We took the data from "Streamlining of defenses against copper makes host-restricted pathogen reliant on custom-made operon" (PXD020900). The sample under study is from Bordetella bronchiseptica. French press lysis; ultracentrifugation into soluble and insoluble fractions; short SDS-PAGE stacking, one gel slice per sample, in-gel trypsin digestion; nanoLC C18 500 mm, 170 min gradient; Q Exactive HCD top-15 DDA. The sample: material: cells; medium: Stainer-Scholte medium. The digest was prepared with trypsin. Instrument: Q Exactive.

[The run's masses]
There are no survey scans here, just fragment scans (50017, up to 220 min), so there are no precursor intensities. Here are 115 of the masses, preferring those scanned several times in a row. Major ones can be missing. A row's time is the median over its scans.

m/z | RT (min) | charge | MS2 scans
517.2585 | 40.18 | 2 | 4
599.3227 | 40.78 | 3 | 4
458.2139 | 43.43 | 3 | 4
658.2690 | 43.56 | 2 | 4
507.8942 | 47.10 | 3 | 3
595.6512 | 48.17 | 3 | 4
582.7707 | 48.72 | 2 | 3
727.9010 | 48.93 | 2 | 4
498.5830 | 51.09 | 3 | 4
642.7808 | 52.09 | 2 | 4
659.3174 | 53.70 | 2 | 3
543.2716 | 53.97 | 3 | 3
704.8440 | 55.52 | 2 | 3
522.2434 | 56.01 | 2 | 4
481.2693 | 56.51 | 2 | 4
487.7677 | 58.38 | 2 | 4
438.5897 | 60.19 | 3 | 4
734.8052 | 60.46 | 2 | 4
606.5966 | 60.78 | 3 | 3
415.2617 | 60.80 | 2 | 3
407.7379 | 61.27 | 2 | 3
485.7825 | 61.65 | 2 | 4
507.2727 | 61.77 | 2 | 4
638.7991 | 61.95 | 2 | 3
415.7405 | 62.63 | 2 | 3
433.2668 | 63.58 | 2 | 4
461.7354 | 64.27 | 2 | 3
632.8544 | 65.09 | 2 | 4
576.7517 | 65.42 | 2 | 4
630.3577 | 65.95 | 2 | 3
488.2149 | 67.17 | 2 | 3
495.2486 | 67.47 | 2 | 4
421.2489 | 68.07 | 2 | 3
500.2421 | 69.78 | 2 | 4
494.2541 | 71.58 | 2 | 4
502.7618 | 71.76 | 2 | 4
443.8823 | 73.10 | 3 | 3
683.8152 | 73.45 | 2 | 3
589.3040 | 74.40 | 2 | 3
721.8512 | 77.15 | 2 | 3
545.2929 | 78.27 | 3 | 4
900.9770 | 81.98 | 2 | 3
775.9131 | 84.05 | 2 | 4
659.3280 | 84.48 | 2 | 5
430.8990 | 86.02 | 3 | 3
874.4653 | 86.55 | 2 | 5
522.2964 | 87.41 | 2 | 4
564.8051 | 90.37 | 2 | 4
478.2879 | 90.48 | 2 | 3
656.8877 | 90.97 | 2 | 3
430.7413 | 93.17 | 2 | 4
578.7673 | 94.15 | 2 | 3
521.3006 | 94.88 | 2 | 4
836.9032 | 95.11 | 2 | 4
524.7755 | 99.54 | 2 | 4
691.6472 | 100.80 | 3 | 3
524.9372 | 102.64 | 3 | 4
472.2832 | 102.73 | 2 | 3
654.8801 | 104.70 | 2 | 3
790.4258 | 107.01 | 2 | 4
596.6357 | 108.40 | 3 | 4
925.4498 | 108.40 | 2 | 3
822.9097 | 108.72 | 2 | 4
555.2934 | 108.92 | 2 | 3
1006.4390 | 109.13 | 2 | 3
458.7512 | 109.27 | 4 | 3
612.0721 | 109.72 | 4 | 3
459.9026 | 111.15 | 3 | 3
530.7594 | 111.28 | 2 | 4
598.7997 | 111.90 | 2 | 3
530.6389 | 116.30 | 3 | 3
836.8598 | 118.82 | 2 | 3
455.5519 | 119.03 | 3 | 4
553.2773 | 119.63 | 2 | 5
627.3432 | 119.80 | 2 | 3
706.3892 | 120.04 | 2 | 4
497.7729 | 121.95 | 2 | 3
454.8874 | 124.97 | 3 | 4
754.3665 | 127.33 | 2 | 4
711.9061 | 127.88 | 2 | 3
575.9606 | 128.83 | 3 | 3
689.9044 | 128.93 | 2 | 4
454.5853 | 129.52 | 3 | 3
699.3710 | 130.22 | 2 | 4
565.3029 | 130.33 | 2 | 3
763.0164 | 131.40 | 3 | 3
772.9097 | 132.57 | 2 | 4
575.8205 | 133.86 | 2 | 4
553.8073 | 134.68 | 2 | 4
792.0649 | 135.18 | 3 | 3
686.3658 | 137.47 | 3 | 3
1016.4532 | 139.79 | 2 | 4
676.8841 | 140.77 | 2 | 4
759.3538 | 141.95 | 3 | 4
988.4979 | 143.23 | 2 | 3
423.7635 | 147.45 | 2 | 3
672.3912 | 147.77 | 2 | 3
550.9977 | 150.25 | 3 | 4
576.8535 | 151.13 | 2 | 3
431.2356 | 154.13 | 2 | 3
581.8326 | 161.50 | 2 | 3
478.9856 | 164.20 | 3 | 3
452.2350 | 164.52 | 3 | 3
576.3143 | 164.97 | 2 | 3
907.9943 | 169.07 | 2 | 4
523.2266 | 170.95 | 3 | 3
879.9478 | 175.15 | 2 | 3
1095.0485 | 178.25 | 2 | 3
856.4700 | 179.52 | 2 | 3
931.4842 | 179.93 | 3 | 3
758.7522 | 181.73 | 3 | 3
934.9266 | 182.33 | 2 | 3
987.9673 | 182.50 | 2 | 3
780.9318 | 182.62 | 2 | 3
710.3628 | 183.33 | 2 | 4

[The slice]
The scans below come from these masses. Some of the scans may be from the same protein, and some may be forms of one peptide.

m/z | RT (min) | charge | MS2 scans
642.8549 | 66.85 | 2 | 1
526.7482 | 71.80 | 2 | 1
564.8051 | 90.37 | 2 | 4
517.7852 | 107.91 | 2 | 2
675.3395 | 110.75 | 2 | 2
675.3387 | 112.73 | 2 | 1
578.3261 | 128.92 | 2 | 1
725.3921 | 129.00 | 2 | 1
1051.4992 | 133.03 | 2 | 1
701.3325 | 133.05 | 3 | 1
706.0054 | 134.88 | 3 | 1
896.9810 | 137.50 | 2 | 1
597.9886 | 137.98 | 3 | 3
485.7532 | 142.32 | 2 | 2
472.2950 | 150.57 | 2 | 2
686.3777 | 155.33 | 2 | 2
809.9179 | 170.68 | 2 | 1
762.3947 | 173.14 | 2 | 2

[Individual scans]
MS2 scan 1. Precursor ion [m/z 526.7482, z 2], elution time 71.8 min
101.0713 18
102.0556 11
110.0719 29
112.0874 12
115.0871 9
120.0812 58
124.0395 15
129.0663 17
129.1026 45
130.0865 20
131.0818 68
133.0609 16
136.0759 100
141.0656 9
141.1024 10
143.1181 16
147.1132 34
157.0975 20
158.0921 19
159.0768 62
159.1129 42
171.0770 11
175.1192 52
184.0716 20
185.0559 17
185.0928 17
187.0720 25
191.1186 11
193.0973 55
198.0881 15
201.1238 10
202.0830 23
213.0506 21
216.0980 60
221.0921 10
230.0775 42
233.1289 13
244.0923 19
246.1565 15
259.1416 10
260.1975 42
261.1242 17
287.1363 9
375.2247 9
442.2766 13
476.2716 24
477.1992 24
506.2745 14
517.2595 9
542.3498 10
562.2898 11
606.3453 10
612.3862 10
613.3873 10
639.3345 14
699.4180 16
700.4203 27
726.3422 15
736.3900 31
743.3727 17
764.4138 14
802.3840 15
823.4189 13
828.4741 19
Annotation:
y1 147.1132
y2 260.1975
y3 375.2247
y4 476.2716
y5 639.3345
y6 736.3900
y7 823.4189
b2 230.0775
y1-H2O 129.1026
y1-NH3 130.0865
b2-NH3 213.0506
a2 202.0830
int(PYTD) 477.1992
immonium Y 136.0759
First choice: NDSPYTDLK (confidence 0.99)
Protein: Tripartite tricarboxylate transporter family receptor (L490_4842, A0ABR4RGK2)

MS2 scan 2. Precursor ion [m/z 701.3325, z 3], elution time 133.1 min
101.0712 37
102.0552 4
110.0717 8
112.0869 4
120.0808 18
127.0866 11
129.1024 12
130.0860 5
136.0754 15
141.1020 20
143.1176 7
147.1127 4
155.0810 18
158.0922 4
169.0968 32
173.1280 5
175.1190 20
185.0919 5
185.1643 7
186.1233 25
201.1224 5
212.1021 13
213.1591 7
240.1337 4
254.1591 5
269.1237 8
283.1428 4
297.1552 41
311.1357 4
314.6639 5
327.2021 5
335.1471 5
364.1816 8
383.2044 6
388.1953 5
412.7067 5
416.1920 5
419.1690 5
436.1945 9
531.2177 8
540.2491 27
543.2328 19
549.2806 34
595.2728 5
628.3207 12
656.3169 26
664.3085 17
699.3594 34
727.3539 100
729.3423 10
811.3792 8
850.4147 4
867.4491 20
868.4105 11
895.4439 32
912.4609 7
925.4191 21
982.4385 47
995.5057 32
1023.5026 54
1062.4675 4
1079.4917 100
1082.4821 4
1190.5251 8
Annotation:
y1 175.1190
y2 335.1471
y3 436.1945
y4 549.2806
y5 664.3085
y6 811.3792
y8 925.4191
y9 982.4385
y10 1079.4917
y10++ 540.2491
b2 254.1591
b3 383.2044
b4 543.2328
b5 656.3169
b6 727.3539
b6++ 364.1816
b7++ 412.7067
b8 895.4439
b9 1023.5026
y1-NH3 158.0922
y3-NH3 419.1690
y10-NH3 1062.4675
y11-NH3 1190.5251
y11-H2O++ 595.2728
a5 628.3207
a6 699.3594
a8 867.4491
a9 995.5057
int(PG-CO) 127.0866
int(AP-CO) 141.1020
int(PG) 155.0810
int(AP) 169.0968
int(PGG) 212.1021
int(APA) 240.1337
int(PGGG) 269.1237
int(PAQ) 297.1552
int(PGGGF) 416.1920
int(PGGGFD) 531.2177
immonium Q 101.0712
immonium E 102.0552
immonium R-NH3 112.0869
immonium F 120.0808
First choice: RPEC[+57.0215]IAPAQPGGGFDLTC[+57.0215]R (confidence 0.99)
Protein: Tripartite tricarboxylate transporter family receptor (L490_4842, A0ABR4RGK2)

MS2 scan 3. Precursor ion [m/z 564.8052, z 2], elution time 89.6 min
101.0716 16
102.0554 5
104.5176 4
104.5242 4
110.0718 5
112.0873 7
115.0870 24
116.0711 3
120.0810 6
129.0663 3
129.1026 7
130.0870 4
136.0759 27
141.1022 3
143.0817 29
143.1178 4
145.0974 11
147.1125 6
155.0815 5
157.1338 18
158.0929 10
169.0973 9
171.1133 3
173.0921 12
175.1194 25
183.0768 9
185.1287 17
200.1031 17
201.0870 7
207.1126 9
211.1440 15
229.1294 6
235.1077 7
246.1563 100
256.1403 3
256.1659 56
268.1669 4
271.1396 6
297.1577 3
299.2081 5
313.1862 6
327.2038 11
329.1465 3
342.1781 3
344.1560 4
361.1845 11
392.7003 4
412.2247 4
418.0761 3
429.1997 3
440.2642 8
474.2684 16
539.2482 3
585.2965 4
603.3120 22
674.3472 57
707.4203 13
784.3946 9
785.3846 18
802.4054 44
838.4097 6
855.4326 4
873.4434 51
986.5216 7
Annotation:
y1 175.1194
y2 246.1563
y3 361.1845
y4 474.2684
y5 603.3120
y6 674.3472
y7 802.4054
y8 873.4434
y9 986.5216
b2 143.0817
b3 256.1659
b4 327.2038
y1-NH3 158.0929
y2-NH3 229.1294
y3-NH3 344.1560
y5-H2O 585.2965
y7-H2O 784.3946
y7-NH3 785.3846
y7-H2O++ 392.7003
y8-H2O 855.4326
a2 115.0870
a4 299.2081
int(AL-CO) 157.1338
int(AE-CO) 173.0921
int(AE-H2O) 183.0768
int(AL) 185.1287
int(AQ) 200.1031
int(AE) 201.0870
int(AQA) 271.1396
int(LAQ) 313.1862
int(QAE) 329.1465
int(AELD) 429.1997
immonium Q 101.0716
immonium E 102.0554
immonium R-NH3 112.0873
First choice: AALAQAELDAR (confidence 0.99)
Protein: Phenylalanine--tRNA ligase alpha subunit (pheS, Q7WKR5)

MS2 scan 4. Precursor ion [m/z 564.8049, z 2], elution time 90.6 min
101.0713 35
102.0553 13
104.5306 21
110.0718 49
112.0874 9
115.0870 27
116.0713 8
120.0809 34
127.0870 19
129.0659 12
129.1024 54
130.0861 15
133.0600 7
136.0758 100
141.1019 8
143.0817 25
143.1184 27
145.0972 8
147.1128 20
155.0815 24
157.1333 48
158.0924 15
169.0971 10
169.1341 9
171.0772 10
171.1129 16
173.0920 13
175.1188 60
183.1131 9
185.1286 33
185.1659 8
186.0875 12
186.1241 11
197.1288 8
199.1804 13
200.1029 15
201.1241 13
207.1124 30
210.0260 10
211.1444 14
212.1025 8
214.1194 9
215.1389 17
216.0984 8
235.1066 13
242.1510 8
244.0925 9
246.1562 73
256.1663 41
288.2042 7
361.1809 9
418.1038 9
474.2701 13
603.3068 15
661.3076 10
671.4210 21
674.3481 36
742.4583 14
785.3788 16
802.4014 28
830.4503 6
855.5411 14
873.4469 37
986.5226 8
The same precursor as scan 3. Shared peaks include that scan's y2, y3, y4, y5, y6, y7, y8 and y9.
Annotation:
y1 175.1188
y2 246.1562
y3 361.1809
y4 474.2701
y5 603.3068
y6 674.3481
y7 802.4014
y8 873.4469
y9 986.5226
b2 143.0817
b3 256.1663
y1-NH3 158.0924
y7-NH3 785.3788
a2 115.0870
immonium Q 101.0713
immonium E 102.0553
immonium R-NH3 112.0874
First choice: AALAQAELDAR (confidence 0.99)
Protein: Phenylalanine--tRNA ligase alpha subunit (pheS, Q7WKR5)

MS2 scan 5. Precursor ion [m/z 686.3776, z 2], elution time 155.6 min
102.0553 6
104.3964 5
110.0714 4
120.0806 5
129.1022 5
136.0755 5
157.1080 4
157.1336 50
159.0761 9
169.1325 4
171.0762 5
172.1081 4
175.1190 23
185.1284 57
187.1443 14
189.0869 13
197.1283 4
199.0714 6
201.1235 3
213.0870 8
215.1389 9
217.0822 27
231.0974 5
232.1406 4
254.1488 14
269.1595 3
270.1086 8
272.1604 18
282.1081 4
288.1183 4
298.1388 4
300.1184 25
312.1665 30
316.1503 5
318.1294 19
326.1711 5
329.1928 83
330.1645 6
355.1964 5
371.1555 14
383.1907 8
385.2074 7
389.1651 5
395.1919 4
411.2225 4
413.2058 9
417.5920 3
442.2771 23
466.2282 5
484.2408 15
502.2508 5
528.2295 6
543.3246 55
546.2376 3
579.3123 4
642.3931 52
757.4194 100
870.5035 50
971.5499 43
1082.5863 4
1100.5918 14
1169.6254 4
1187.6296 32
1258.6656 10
Annotation:
y1 175.1190
y2 232.1406
y3 329.1928
y4 442.2771
y5 543.3246
y6 642.3931
y7 757.4194
y8 870.5035
y9 971.5499
y10 1100.5918
y11 1187.6296
y12 1258.6656
b2 185.1284
b3 272.1604
b5 502.2508
y1-H2O 157.1080
y3-NH3 312.1665
y10-H2O 1082.5863
y11-H2O 1169.6254
b3-H2O 254.1488
b4-H2O 383.1907
b5-H2O 484.2408
a2 157.1336
int(AS) 159.0761
int(TI-CO) 187.1443
int(SE-CO) 189.0869
int(TI-H2O) 197.1283
int(SE-H2O) 199.0714
int(VT) 201.1235
int(ET-H2O) 213.0870
int(TI) 215.1389
int(SE) 217.0822
int(ET) 231.0974
int(ASE-H2O) 270.1086
int(ASE) 288.1183
int(DVT-H2O) 298.1388
int(SET-H2O) 300.1184
int(DVT) 316.1503
int(SET) 318.1294
int(TID) 330.1645
int(ASET) 389.1651
immonium E 102.0553
First choice: LASETIDVTLPGR (confidence 0.99)
Protein: Phenylalanine--tRNA ligase alpha subunit (pheS, Q7WKR5)

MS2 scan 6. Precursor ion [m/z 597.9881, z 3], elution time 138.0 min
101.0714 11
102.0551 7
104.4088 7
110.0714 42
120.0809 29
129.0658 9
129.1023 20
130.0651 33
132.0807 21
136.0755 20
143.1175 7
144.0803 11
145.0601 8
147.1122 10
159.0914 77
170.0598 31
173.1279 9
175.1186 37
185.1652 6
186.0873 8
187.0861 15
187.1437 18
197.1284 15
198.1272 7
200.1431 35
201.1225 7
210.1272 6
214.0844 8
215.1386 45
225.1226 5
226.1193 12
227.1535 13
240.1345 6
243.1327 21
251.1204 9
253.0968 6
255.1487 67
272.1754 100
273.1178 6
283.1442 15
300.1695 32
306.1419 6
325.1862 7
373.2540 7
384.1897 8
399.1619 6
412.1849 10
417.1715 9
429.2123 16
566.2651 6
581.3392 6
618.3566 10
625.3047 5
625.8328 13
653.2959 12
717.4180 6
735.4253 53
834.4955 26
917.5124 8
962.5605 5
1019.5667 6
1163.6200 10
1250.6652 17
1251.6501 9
Annotation:
y1 175.1186
y3 373.2540
y6 735.4253
y7 834.4955
y8 962.5605
y9 1019.5667
y11 1163.6200
y12 1250.6652
y12++ 625.8328
b2 300.1695
b3 429.2123
y5-NH3 581.3392
a2 272.1754
int(SGQ) 273.1178
int(PQV) 325.1862
immonium Q 101.0714
immonium E 102.0551
immonium H 110.0714
immonium W 159.0914
First choice: WLEISGSGQVHPQVVR (confidence 0.99)
Protein: Phenylalanine--tRNA ligase alpha subunit (pheS, Q7WKR5)

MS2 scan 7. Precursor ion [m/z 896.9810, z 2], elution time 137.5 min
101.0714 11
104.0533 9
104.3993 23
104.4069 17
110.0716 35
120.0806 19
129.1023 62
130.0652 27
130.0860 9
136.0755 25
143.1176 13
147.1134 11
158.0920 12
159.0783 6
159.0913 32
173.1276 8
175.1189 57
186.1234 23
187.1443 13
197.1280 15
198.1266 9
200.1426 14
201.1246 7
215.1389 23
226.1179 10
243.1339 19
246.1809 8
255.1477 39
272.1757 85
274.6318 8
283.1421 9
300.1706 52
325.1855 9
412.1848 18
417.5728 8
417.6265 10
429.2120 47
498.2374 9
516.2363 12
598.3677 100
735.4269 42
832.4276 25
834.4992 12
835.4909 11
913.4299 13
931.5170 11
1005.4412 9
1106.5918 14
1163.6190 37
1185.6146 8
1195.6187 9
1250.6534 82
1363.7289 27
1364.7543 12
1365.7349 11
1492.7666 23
Annotation:
y1 175.1189
y5 598.3677
y6 735.4269
y7 834.4992
y10 1106.5918
y11 1163.6190
y12 1250.6534
y13 1363.7289
y14 1492.7666
b2 300.1706
b3 429.2120
y1-NH3 158.0920
a2 272.1757
int(IS-CO) 173.1276
int(IS) 201.1246
int(LE-CO) 215.1389
int(PQ) 226.1179
int(LE) 243.1339
int(PQV) 325.1855
immonium Q 101.0714
immonium H 110.0716
immonium W 159.0913
First choice: WLEISGSGQVHPQVVR isolated at M+1 (confidence 0.99)
Protein: Phenylalanine--tRNA ligase alpha subunit (pheS, Q7WKR5)

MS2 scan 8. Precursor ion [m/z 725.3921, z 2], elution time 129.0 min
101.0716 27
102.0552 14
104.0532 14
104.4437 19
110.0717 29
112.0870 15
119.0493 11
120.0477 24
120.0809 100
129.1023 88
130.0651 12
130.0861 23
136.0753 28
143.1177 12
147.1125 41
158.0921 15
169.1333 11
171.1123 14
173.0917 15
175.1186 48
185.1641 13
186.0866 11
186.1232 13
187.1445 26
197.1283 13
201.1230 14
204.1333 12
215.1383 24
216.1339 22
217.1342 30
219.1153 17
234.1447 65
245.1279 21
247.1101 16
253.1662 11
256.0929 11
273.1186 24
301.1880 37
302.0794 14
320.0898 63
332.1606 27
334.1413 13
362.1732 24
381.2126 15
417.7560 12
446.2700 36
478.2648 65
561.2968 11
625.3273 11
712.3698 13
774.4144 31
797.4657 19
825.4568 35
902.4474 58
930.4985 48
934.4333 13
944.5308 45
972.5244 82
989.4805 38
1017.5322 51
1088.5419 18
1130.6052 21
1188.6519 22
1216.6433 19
Annotation:
y1 147.1125
y2 234.1447
y3 381.2126
y4 478.2648
y5 625.3273
b6 712.3698
b7 825.4568
b8 972.5244
b10 1216.6433
y1-H2O 129.1023
y1-NH3 130.0861
y2-H2O 216.1339
b2-NH3 253.1662
a7 797.4657
a8 944.5308
a10 1188.6519
int(PFS) 332.1606
immonium Q 101.0716
immonium E 102.0552
immonium R-NH3 112.0870
immonium F 120.0809
First choice: LREQQGLFPFSK (confidence 0.90)
Protein: Tripartite tricarboxylate transporter family receptor (L490_4842, A0ABR4RGK2)
Probably co-isolated: DGM[+15.9949]LSGVNVDATVR [z=2] - y1 175.1186, b3 320.0898, y4 446.2700, y5 561.2968, y9 930.4985, y10 1017.5322

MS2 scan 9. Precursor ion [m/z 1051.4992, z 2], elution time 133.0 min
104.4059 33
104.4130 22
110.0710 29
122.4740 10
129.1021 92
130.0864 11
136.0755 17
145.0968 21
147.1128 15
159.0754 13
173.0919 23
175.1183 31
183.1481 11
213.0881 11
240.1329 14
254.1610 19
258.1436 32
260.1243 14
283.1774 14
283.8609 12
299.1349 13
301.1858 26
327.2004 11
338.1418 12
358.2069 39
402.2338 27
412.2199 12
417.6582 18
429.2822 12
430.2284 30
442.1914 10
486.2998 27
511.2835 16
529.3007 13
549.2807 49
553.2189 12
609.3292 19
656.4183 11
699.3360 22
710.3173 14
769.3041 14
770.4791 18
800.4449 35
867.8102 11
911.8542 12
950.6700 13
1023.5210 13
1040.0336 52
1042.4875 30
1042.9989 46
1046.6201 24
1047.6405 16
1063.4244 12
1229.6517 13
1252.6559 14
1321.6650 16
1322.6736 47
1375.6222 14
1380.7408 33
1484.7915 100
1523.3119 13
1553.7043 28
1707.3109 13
The same neutral mass as scan 2, at another charge and at about the same time. The peaks in common include scan 2's b2, b9, y1 and y4.
Annotation:
y1 175.1183
y4 549.2807
y13 1375.6222
b2 254.1610
b9 1023.5210
b15 1553.7043
b6-NH3 710.3173
prec-H2O++ 1042.4875
prec-NH3++ 1042.9989
First choice: RPEC[+57.0215]IAPAQPGGGFDLTC[+57.0215]R (confidence 0.90)
Protein: Tripartite tricarboxylate transporter family receptor (L490_4842, A0ABR4RGK2)

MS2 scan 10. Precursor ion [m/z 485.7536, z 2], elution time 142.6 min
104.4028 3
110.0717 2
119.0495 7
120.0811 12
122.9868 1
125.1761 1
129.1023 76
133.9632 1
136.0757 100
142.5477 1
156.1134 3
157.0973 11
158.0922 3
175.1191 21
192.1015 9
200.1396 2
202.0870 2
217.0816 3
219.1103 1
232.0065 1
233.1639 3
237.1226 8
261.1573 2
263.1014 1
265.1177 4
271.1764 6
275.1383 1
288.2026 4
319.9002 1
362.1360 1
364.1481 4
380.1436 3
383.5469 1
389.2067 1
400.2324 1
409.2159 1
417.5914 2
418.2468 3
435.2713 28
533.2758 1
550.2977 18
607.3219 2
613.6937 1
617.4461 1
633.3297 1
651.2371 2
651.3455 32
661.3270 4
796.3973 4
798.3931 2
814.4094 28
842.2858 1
Annotation:
y1 175.1191
y2 288.2026
y3 435.2713
y4 550.2977
y5 651.3455
y6 814.4094
b2 157.0973
y1-NH3 158.0922
y2-NH3 271.1764
y3-NH3 418.2468
y4-NH3 533.2758
y5-H2O 633.3297
a2 129.1023
int(TD) 217.0816
int(FL-CO) 233.1639
int(YT-CO) 237.1226
int(FL) 261.1573
int(DF) 263.1014
int(YT) 265.1177
int(YTD-H2O) 362.1360
int(TDF) 364.1481
int(YTD) 380.1436
immonium F 120.0811
immonium Y 136.0757
First choice: GVYTDFLR (confidence 0.99)
Protein: Phenylalanine--tRNA ligase alpha subunit (pheS, Q7WKR5)

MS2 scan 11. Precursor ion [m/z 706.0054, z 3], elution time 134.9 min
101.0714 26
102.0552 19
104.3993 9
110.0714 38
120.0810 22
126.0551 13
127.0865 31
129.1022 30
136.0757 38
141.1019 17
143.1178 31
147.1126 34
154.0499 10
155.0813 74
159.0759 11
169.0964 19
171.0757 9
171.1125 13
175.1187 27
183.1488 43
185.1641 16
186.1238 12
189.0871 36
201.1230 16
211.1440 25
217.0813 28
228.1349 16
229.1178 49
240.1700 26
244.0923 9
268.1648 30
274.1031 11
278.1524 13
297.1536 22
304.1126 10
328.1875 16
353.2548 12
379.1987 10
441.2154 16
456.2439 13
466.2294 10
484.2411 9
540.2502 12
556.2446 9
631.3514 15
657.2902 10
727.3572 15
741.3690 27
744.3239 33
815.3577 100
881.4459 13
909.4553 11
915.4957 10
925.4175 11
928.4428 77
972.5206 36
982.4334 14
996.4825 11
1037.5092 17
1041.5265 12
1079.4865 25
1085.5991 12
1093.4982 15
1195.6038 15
Annotation:
y1 175.1187
y8 925.4175
y9 982.4334
y10 1079.4865
y10++ 540.2502
b6 741.3690
b8 909.4553
b9 1037.5092
immonium Q 101.0714
immonium E 102.0552
immonium F 120.0810
First choice: RPEC[+71.0371]IAPAQPGGGFDLTC[+57.0215]R (confidence 0.35)
Protein: Tripartite tricarboxylate transporter family receptor (L490_4842, A0ABR4RGK2), if the peptide is right

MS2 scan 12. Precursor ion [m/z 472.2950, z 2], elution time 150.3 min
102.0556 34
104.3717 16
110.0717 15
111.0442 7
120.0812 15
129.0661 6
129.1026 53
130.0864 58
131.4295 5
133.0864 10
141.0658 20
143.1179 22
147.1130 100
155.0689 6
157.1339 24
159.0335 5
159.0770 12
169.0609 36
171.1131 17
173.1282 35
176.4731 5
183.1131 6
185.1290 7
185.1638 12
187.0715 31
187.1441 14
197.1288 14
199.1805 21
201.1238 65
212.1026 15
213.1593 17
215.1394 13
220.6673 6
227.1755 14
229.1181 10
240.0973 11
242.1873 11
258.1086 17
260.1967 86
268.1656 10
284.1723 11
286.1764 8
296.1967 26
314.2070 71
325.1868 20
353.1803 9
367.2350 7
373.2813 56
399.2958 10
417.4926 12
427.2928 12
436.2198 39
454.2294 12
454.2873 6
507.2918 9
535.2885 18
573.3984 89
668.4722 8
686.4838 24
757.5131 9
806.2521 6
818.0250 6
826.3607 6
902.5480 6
Annotation:
y1 147.1130
y2 260.1967
y3 373.2813
y5 573.3984
y6 686.4838
y7 757.5131
b2 187.0715
b3 258.1086
y1-H2O 129.1026
y1-NH3 130.0864
y2-H2O 242.1873
y6-H2O 668.4722
b2-H2O 169.0609
b3-H2O 240.0973
b4-H2O 353.1803
b5-H2O 454.2294
a1 102.0556
a2 159.0770
int(GA) 129.0661
int(AL-CO) 157.1339
int(TV-CO) 173.1282
int(TV-H2O) 183.1131
int(AL) 185.1290
int(VL-CO) 185.1638
int(LT-CO) 187.1441
int(LT-H2O) 197.1288
int(LL-CO) 199.1805
int(TV) 201.1238
int(VL) 213.1593
int(LT) 215.1394
int(LL) 227.1755
int(ALT-H2O) 268.1656
int(ALT) 286.1764
int(LTV-H2O) 296.1967
int(LTV) 314.2070
int(LTVL) 427.2928
First choice: EGALTVLLK (confidence 0.99)
Protein: Phenylalanine--tRNA ligase alpha subunit (pheS, Q7WKR5)

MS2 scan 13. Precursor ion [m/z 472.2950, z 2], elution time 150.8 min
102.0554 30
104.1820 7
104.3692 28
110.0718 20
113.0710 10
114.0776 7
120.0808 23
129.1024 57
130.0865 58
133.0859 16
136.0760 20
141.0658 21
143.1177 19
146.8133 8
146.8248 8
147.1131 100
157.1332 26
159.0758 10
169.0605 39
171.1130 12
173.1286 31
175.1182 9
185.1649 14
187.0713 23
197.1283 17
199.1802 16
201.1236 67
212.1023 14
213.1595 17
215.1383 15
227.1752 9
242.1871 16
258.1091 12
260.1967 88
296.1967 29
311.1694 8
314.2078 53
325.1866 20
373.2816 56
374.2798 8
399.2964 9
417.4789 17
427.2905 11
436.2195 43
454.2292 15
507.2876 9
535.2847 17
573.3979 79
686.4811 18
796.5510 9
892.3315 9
The same precursor as scan 12. Recurring here: that scan's b2, b3, y1, y2, y3, y5 and y6.
Annotation:
y1 147.1131
y2 260.1967
y3 373.2816
y5 573.3979
y6 686.4811
b2 187.0713
b3 258.1091
y1-H2O 129.1024
y1-NH3 130.0865
y2-H2O 242.1871
b2-H2O 169.0605
b5-H2O 454.2292
a1 102.0554
a2 159.0758
int(TV-CO) 173.1286
int(VL-CO) 185.1649
int(LT-H2O) 197.1283
int(LL-CO) 199.1802
int(TV) 201.1236
int(VL) 213.1595
int(LT) 215.1383
int(LL) 227.1752
int(LTV-H2O) 296.1967
int(LTV) 314.2078
int(LTVL) 427.2905
First choice: EGALTVLLK (confidence 0.99)
Protein: Phenylalanine--tRNA ligase alpha subunit (pheS, Q7WKR5)

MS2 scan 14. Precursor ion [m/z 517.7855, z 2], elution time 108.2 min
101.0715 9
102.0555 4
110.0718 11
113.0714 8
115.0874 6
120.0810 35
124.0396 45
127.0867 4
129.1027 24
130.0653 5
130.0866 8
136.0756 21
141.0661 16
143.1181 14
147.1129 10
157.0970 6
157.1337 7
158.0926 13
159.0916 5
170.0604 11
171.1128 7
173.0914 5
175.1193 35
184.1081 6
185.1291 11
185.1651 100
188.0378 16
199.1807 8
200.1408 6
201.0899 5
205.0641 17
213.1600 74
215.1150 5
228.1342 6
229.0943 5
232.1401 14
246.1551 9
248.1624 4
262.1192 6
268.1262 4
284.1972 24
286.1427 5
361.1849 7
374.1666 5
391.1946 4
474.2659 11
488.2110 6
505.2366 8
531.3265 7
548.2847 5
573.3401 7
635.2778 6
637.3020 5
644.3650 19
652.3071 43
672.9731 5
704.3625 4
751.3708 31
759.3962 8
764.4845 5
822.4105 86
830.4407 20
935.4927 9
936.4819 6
Annotation:
y1 175.1193
y3 391.1946
y4 505.2366
y5 652.3071
y6 751.3708
y7 822.4105
y8 935.4927
b2 213.1600
b3 284.1972
y1-NH3 158.0926
y3-NH3 374.1666
y4-NH3 488.2110
y5-NH3 635.2778
a2 185.1651
int(AV-CO) 143.1181
int(LA-CO) 157.1337
int(AV) 171.1128
int(LA) 185.1291
int(FN) 262.1192
immonium E 102.0555
immonium F 120.0810
First choice: VLAVFNSER (confidence 0.99)
Protein: Tripartite tricarboxylate transporter family receptor (L490_4842, A0ABR4RGK2)
Probably co-isolated: GM[+15.9949]ADAVLEGR [z=2] - b2 205.0641, y2 232.1401, y3 361.1849, y4 474.2659, y5 573.3401, y7 759.3962, y8 830.4407

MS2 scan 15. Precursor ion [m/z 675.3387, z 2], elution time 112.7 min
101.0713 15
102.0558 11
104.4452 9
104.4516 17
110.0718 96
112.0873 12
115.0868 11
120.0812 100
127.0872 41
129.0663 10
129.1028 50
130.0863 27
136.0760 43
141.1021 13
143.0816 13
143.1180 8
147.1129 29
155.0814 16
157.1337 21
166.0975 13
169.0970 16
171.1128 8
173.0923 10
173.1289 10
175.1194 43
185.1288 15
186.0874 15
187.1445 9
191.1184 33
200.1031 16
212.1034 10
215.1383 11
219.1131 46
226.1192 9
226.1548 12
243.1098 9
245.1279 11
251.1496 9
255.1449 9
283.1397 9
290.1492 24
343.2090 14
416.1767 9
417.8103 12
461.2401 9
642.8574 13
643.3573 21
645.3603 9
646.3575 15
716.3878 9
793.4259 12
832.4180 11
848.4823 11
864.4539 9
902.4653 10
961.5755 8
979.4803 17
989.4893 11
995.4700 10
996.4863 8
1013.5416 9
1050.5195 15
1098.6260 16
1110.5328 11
Annotation:
y1 147.1129
y4 461.2401
y6 645.3603
y7 716.3878
y9 902.4653
y10 989.4893
b2 219.1131
b3 290.1492
y1-H2O 129.1028
y1-NH3 130.0863
a2 191.1184
immonium E 102.0558
immonium F 120.0812
First choice: FAAASDAAALENAK (confidence 0.99)
Protein: Phenylalanine--tRNA ligase alpha subunit (pheS, Q7WKR5)

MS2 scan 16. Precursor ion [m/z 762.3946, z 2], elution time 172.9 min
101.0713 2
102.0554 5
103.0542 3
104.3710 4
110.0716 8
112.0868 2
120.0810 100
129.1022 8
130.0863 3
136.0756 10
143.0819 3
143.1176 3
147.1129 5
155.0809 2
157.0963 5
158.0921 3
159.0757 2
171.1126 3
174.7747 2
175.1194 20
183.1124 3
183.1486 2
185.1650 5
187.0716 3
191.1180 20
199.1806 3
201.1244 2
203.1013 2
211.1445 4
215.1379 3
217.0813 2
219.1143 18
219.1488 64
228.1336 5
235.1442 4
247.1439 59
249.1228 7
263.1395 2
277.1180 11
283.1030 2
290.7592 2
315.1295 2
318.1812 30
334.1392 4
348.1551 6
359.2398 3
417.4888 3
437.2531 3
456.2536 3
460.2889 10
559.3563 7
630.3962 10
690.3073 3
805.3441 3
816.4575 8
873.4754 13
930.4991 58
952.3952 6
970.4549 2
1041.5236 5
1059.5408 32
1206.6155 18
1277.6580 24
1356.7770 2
Annotation:
y1 175.1194
y3 359.2398
y4 460.2889
y5 559.3563
y6 630.3962
y8 816.4575
y9 873.4754
y10 930.4991
y11 1059.5408
y12 1206.6155
y13 1277.6580
b2 247.1439
b3 318.1812
y1-NH3 158.0921
y11-H2O 1041.5236
a2 219.1488
int(VA-CO) 143.1176
int(EG-CO) 159.0757
int(VA) 171.1126
int(VT-H2O) 183.1124
int(EG) 187.0716
int(AF-CO) 191.1180
int(VT) 201.1244
int(AF) 219.1143
int(FE-CO) 249.1228
int(FE) 277.1180
int(GGEA) 315.1295
int(FEG) 334.1392
int(AFE) 348.1551
immonium E 102.0554
immonium R-NH3 112.0868
immonium F 120.0810
First choice: FVAFEGGGEAVTALR (confidence 0.99)
Protein: Tripartite tricarboxylate transporter family receptor (L490_4842, A0ABR4RGK2)

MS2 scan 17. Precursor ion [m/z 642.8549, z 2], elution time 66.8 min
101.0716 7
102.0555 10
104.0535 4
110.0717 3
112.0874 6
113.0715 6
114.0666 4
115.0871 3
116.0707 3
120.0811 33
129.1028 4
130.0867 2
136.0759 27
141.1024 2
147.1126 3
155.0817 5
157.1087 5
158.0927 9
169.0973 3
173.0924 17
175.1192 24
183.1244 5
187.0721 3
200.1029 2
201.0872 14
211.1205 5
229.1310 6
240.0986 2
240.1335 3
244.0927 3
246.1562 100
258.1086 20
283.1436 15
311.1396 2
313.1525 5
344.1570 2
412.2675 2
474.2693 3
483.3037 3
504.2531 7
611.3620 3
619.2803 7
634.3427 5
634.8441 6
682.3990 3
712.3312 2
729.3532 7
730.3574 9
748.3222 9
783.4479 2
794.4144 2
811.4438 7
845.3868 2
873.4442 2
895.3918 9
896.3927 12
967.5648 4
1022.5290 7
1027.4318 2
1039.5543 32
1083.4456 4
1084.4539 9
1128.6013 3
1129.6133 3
Compared with scan 3, the neutral mass is about 156.10 Da heavier. Recurring here: that scan's y1, y2, y4 and y8. Moved by the same mass: scan 3's b3 to 412.2675 (b4 here), b4 to 483.3037 (b5 here).
Annotation:
y1 175.1192
y2 246.1562
y4 474.2693
y8 873.4442
y11 1128.6013
b4 412.2675
b5 483.3037
b6 611.3620
b7 682.3990
b8 811.4438
b10 1039.5543
y1-H2O 157.1087
y1-NH3 158.0927
y2-NH3 229.1310
y3-NH3 344.1570
b2-NH3 211.1205
b8-NH3 794.4144
b10-NH3 1022.5290
a8 783.4479
prec-NH3++ 634.3427
int(DA) 187.0721
int(AQ) 200.1029
immonium Q 101.0716
immonium E 102.0555
immonium R-NH3 112.0874
prec-NH3++ M+1 634.8441
y11 M+1 1129.6133
First choice: RAALAQAELDAR (confidence 0.99)
Protein: Phenylalanine--tRNA ligase alpha subunit (pheS, Q7WKR5)
Probably co-isolated: AEGMFEDNNTR [z=2] - b2 201.0872, b3 258.1086, y4 504.2531, y5 619.2803, y6 748.3222, y7 895.3918

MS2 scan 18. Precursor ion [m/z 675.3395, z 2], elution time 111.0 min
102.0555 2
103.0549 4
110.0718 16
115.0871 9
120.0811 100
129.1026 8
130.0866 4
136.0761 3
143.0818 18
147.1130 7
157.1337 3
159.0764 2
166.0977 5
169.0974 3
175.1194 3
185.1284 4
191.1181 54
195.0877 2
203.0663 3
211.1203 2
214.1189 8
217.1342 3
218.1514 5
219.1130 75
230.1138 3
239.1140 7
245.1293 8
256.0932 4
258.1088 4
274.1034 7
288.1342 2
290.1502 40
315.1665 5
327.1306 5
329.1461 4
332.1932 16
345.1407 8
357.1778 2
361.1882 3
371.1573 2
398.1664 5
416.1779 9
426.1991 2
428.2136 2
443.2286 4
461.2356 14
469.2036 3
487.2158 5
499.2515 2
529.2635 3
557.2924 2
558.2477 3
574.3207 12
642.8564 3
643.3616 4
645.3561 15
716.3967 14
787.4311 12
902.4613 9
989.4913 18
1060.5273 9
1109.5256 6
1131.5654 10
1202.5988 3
Same precursor as scan 15, but 2 min earlier. Shared peaks include that scan's b2, b3, y1, y4, y6, y7, y9 and y10.
Annotation:
y1 147.1130
y2 218.1514
y3 332.1932
y4 461.2356
y5 574.3207
y6 645.3561
y7 716.3967
y8 787.4311
y9 902.4613
y10 989.4913
y11 1060.5273
y12 1131.5654
y13 1202.5988
b2 219.1130
b3 290.1502
b4 361.1882
y1-H2O 129.1026
y1-NH3 130.0866
y3-NH3 315.1665
y4-H2O 443.2286
y5-NH3 557.2924
a2 191.1181
int(AA-CO) 115.0871
int(AA) 143.0818
int(AL-CO) 157.1337
int(AS) 159.0764
int(AL) 185.1284
int(SD) 203.0663
int(AAA) 214.1189
int(AAS) 230.1138
int(ASD-H2O) 256.0932
int(DAA) 258.1088
int(ASD) 274.1034
int(DAAA) 329.1461
int(AASD) 345.1407
int(LEN) 357.1778
int(ALEN) 428.2136
immonium E 102.0555
immonium F 120.0811
First choice: FAAASDAAALENAK (confidence 0.99)
Protein: Phenylalanine--tRNA ligase alpha subunit (pheS, Q7WKR5)

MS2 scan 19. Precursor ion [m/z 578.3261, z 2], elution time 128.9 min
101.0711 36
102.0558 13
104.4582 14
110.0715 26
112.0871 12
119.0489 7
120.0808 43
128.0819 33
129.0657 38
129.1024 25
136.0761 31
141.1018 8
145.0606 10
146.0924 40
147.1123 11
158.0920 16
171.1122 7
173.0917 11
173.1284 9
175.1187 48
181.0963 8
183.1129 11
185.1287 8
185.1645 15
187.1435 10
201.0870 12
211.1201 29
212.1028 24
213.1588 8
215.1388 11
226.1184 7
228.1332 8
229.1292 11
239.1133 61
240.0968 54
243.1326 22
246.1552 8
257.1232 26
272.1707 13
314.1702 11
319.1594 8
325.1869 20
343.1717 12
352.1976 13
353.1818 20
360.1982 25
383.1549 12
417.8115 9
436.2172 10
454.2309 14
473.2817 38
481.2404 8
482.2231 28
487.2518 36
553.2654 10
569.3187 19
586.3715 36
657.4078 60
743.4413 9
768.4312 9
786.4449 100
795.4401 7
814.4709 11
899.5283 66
Annotation:
y1 175.1187
y2 246.1552
y3 360.1982
y4 473.2817
y5 586.3715
y6 657.4078
y7 786.4449
y8 899.5283
b2 257.1232
y1-NH3 158.0920
y3-NH3 343.1717
y7-H2O 768.4312
b2-H2O 239.1133
b2-NH3 240.0968
b3-H2O 352.1976
b3-NH3 353.1818
b4-H2O 481.2404
b4-NH3 482.2231
b5-NH3 553.2654
a1 101.0711
a2 229.1292
prec-H2O++ 569.3187
int(EA-CO) 173.0917
int(AL) 185.1287
int(EA) 201.0870
int(IE-CO) 215.1388
int(LN) 228.1332
int(IE) 243.1326
int(IEA) 314.1702
immonium E 102.0558
immonium R-NH3 112.0871
First choice: QQIEALLNAR (confidence 0.99)
Protein: Phenylalanine--tRNA ligase alpha subunit (pheS, Q7WKR5)

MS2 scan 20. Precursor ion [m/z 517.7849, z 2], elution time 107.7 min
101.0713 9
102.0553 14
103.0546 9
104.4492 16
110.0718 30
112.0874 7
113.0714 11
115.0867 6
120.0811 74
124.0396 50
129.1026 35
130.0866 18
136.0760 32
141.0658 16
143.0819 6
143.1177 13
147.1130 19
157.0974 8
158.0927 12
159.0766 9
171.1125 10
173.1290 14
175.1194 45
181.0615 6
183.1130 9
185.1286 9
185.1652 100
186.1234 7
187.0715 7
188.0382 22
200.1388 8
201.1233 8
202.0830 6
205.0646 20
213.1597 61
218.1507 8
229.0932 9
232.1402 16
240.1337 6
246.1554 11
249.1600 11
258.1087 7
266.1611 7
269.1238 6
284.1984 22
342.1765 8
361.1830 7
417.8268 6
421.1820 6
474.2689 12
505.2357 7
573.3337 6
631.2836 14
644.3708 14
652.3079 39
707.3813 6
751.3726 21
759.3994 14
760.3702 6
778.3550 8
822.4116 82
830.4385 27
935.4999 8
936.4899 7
Same precursor as scan 14. Shared peaks include scan 14's b2, b3, y1, y4, y5, y6, y7 and y8.
Annotation:
y1 175.1194
y4 505.2357
y5 652.3079
y6 751.3726
y7 822.4116
y8 935.4999
b2 213.1597
b3 284.1984
b6 644.3708
y1-NH3 158.0927
a2 185.1652
int(AV-CO) 143.1177
int(AV) 171.1125
int(LA) 185.1286
int(NS) 202.0830
immonium E 102.0553
immonium R-NH3 112.0874
immonium F 120.0811
First choice: VLAVFNSER (confidence 0.99)
Protein: Tripartite tricarboxylate transporter family receptor (L490_4842, A0ABR4RGK2)
Probably co-isolated: GM[+15.9949]ADAVLEGR [z=2] - b2 205.0646, y2 232.1402, y3 361.1830, y4 474.2689, y5 573.3337, y7 759.3994, y8 830.4385

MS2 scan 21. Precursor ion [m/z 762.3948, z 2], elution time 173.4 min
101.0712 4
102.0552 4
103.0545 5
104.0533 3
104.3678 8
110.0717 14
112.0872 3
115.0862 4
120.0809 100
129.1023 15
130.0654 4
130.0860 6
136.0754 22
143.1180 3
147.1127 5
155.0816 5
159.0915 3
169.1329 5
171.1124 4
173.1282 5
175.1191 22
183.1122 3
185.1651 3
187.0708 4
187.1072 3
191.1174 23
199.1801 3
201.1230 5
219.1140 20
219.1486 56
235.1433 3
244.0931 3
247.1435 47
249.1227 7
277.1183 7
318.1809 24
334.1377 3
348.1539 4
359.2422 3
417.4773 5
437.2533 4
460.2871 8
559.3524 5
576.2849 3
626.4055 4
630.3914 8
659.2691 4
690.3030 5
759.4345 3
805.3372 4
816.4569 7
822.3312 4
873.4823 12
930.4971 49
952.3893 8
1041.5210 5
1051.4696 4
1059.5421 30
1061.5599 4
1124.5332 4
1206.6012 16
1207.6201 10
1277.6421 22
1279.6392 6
Same precursor as scan 16. The peaks in common include that scan's y5, y6, y8, y9, y10, y11, y12 and y13.
Annotation:
y1 175.1191
y3 359.2422
y4 460.2871
y5 559.3524
y6 630.3914
y7 759.4345
y8 816.4569
y9 873.4823
y10 930.4971
y11 1059.5421
y12 1206.6012
y13 1277.6421
b2 247.1435
b3 318.1809
y11-H2O 1041.5210
b5-H2O 576.2849
a2 219.1486
int(VA-CO) 143.1180
int(VA) 171.1124
int(VT-CO) 173.1282
int(VT-H2O) 183.1122
int(EG) 187.0708
int(AF-CO) 191.1174
int(VT) 201.1230
int(AF) 219.1140
int(EGG) 244.0931
int(FE-CO) 249.1227
int(FE) 277.1183
int(FEG) 334.1377
int(AFE) 348.1539
immonium E 102.0552
immonium R-NH3 112.0872
immonium F 120.0809
First choice: FVAFEGGGEAVTALR (confidence 0.99)
Protein: Tripartite tricarboxylate transporter family receptor (L490_4842, A0ABR4RGK2)

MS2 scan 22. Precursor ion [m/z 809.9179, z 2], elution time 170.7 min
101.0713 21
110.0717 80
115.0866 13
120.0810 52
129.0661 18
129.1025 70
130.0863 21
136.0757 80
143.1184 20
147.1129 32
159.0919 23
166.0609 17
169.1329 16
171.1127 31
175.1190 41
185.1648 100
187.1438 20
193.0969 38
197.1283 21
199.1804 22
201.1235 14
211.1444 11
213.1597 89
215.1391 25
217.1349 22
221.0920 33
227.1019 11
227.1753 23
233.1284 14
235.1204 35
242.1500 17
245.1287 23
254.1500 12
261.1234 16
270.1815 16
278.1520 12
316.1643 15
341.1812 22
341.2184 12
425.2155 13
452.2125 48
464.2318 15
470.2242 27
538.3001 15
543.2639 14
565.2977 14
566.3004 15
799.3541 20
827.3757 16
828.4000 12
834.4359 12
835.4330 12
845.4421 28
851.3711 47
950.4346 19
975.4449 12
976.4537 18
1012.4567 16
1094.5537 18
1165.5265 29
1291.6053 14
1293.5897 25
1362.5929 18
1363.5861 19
Annotation:
y1 147.1129
y2 278.1520
y3 464.2318
y7 851.3711
y8 950.4346
y11 1165.5265
y13 1293.5897
b2 213.1597
y1-H2O 129.1025
y1-NH3 130.0863
y2-NH3 261.1234
a2 185.1648
int(LGA) 242.1500
int(VLG) 270.1815
int(VLGA) 341.2184
immonium Q 101.0713
immonium W 159.0919
First choice: IVLGAGGTVGSQDWMK (confidence 0.99)
Protein: Tripartite tricarboxylate transporter family receptor (L490_4842, A0ABR4RGK2)

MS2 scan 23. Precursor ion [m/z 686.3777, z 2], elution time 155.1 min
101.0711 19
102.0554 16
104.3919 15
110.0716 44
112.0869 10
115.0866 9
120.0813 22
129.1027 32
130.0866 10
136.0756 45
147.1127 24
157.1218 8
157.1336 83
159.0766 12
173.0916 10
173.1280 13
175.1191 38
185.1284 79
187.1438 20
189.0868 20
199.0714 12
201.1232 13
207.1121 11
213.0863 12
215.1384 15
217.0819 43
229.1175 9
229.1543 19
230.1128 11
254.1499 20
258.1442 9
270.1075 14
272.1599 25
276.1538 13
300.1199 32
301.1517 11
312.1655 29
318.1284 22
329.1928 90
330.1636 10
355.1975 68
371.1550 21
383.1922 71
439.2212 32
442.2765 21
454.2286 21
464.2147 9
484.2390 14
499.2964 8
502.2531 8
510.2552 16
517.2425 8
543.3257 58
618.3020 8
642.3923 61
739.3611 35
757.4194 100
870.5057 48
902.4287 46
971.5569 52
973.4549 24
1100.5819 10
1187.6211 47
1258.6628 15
Same precursor as scan 5. The peaks in common include that scan's y5, y6, y7, y8, y9, y10, y11 and y12.
Annotation:
y1 175.1191
y3 329.1928
y4 442.2765
y5 543.3257
y6 642.3923
y7 757.4194
y8 870.5057
y9 971.5569
y10 1100.5819
y11 1187.6211
y12 1258.6628
b2 185.1284
b3 272.1599
b5 502.2531
y3-NH3 312.1655
b3-H2O 254.1499
b4-H2O 383.1922
b5-H2O 484.2390
a2 157.1336
int(AS) 159.0766
int(VT-CO) 173.1280
int(TI-CO) 187.1438
int(SE-CO) 189.0868
int(SE-H2O) 199.0714
int(VT) 201.1232
int(TI) 215.1384
int(SE) 217.0819
int(ID) 229.1175
int(SET-H2O) 300.1199
int(SET) 318.1284
int(TID) 330.1636
immonium E 102.0554
immonium R-NH3 112.0869
First choice: LASETIDVTLPGR (confidence 0.99)
Protein: Phenylalanine--tRNA ligase alpha subunit (pheS, Q7WKR5)

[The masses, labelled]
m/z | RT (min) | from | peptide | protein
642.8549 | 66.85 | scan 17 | RAALAQAELDAR | pheS
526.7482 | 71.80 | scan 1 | NDSPYTDLK | Tripartite tricarboxylate transporter family receptor (A0ABR4RGK2)
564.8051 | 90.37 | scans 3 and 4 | AALAQAELDAR | pheS
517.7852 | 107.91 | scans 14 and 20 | VLAVFNSER | Tripartite tricarboxylate transporter family receptor (A0ABR4RGK2)
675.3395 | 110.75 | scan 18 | FAAASDAAALENAK | pheS
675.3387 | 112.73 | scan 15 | FAAASDAAALENAK | pheS
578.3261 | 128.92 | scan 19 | QQIEALLNAR | pheS
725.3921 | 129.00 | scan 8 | LREQQGLFPFSK | Tripartite tricarboxylate transporter family receptor (A0ABR4RGK2)
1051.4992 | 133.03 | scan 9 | RPEC[+57.0215]IAPAQPGGGFDLTC[+57.0215]R | Tripartite tricarboxylate transporter family receptor (A0ABR4RGK2)
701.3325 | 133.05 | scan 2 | RPEC[+57.0215]IAPAQPGGGFDLTC[+57.0215]R | Tripartite tricarboxylate transporter family receptor (A0ABR4RGK2)
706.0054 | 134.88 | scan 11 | RPEC[+71.0371]IAPAQPGGGFDLTC[+57.0215]R (only a guess) | Tripartite tricarboxylate transporter family receptor (A0ABR4RGK2), if the peptide is right
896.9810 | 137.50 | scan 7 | WLEISGSGQVHPQVVR isolated at M+1 | pheS
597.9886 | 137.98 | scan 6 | WLEISGSGQVHPQVVR | pheS
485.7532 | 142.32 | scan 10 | GVYTDFLR | pheS
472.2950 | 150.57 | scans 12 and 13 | EGALTVLLK | pheS
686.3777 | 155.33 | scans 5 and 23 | LASETIDVTLPGR | pheS
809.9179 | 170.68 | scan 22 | IVLGAGGTVGSQDWMK | Tripartite tricarboxylate transporter family receptor (A0ABR4RGK2)
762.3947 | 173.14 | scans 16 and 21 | FVAFEGGGEAVTALR | Tripartite tricarboxylate transporter family receptor (A0ABR4RGK2)

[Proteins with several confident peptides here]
- Scans 1, 2, 8, 9, 14, 16, 20, 21 and 22: 6 peptides of Tripartite tricarboxylate transporter family receptor (L490_4842, A0ABR4RGK2). These scans cover residues 35-53, 138-146, 159-174, 191-205, 231-239 and 295-306 of its 334 residues. Scan 11 may belong here too.
- Scans 3, 4, 5, 6, 7, 10, 12, 13, 15, 17, 18, 19 and 23: 8 peptides of Phenylalanine--tRNA ligase alpha subunit (pheS, Q7WKR5). These scans cover residues 24-37, 44-52, 74-108, 240-247 and 286-301 of its 348 residues.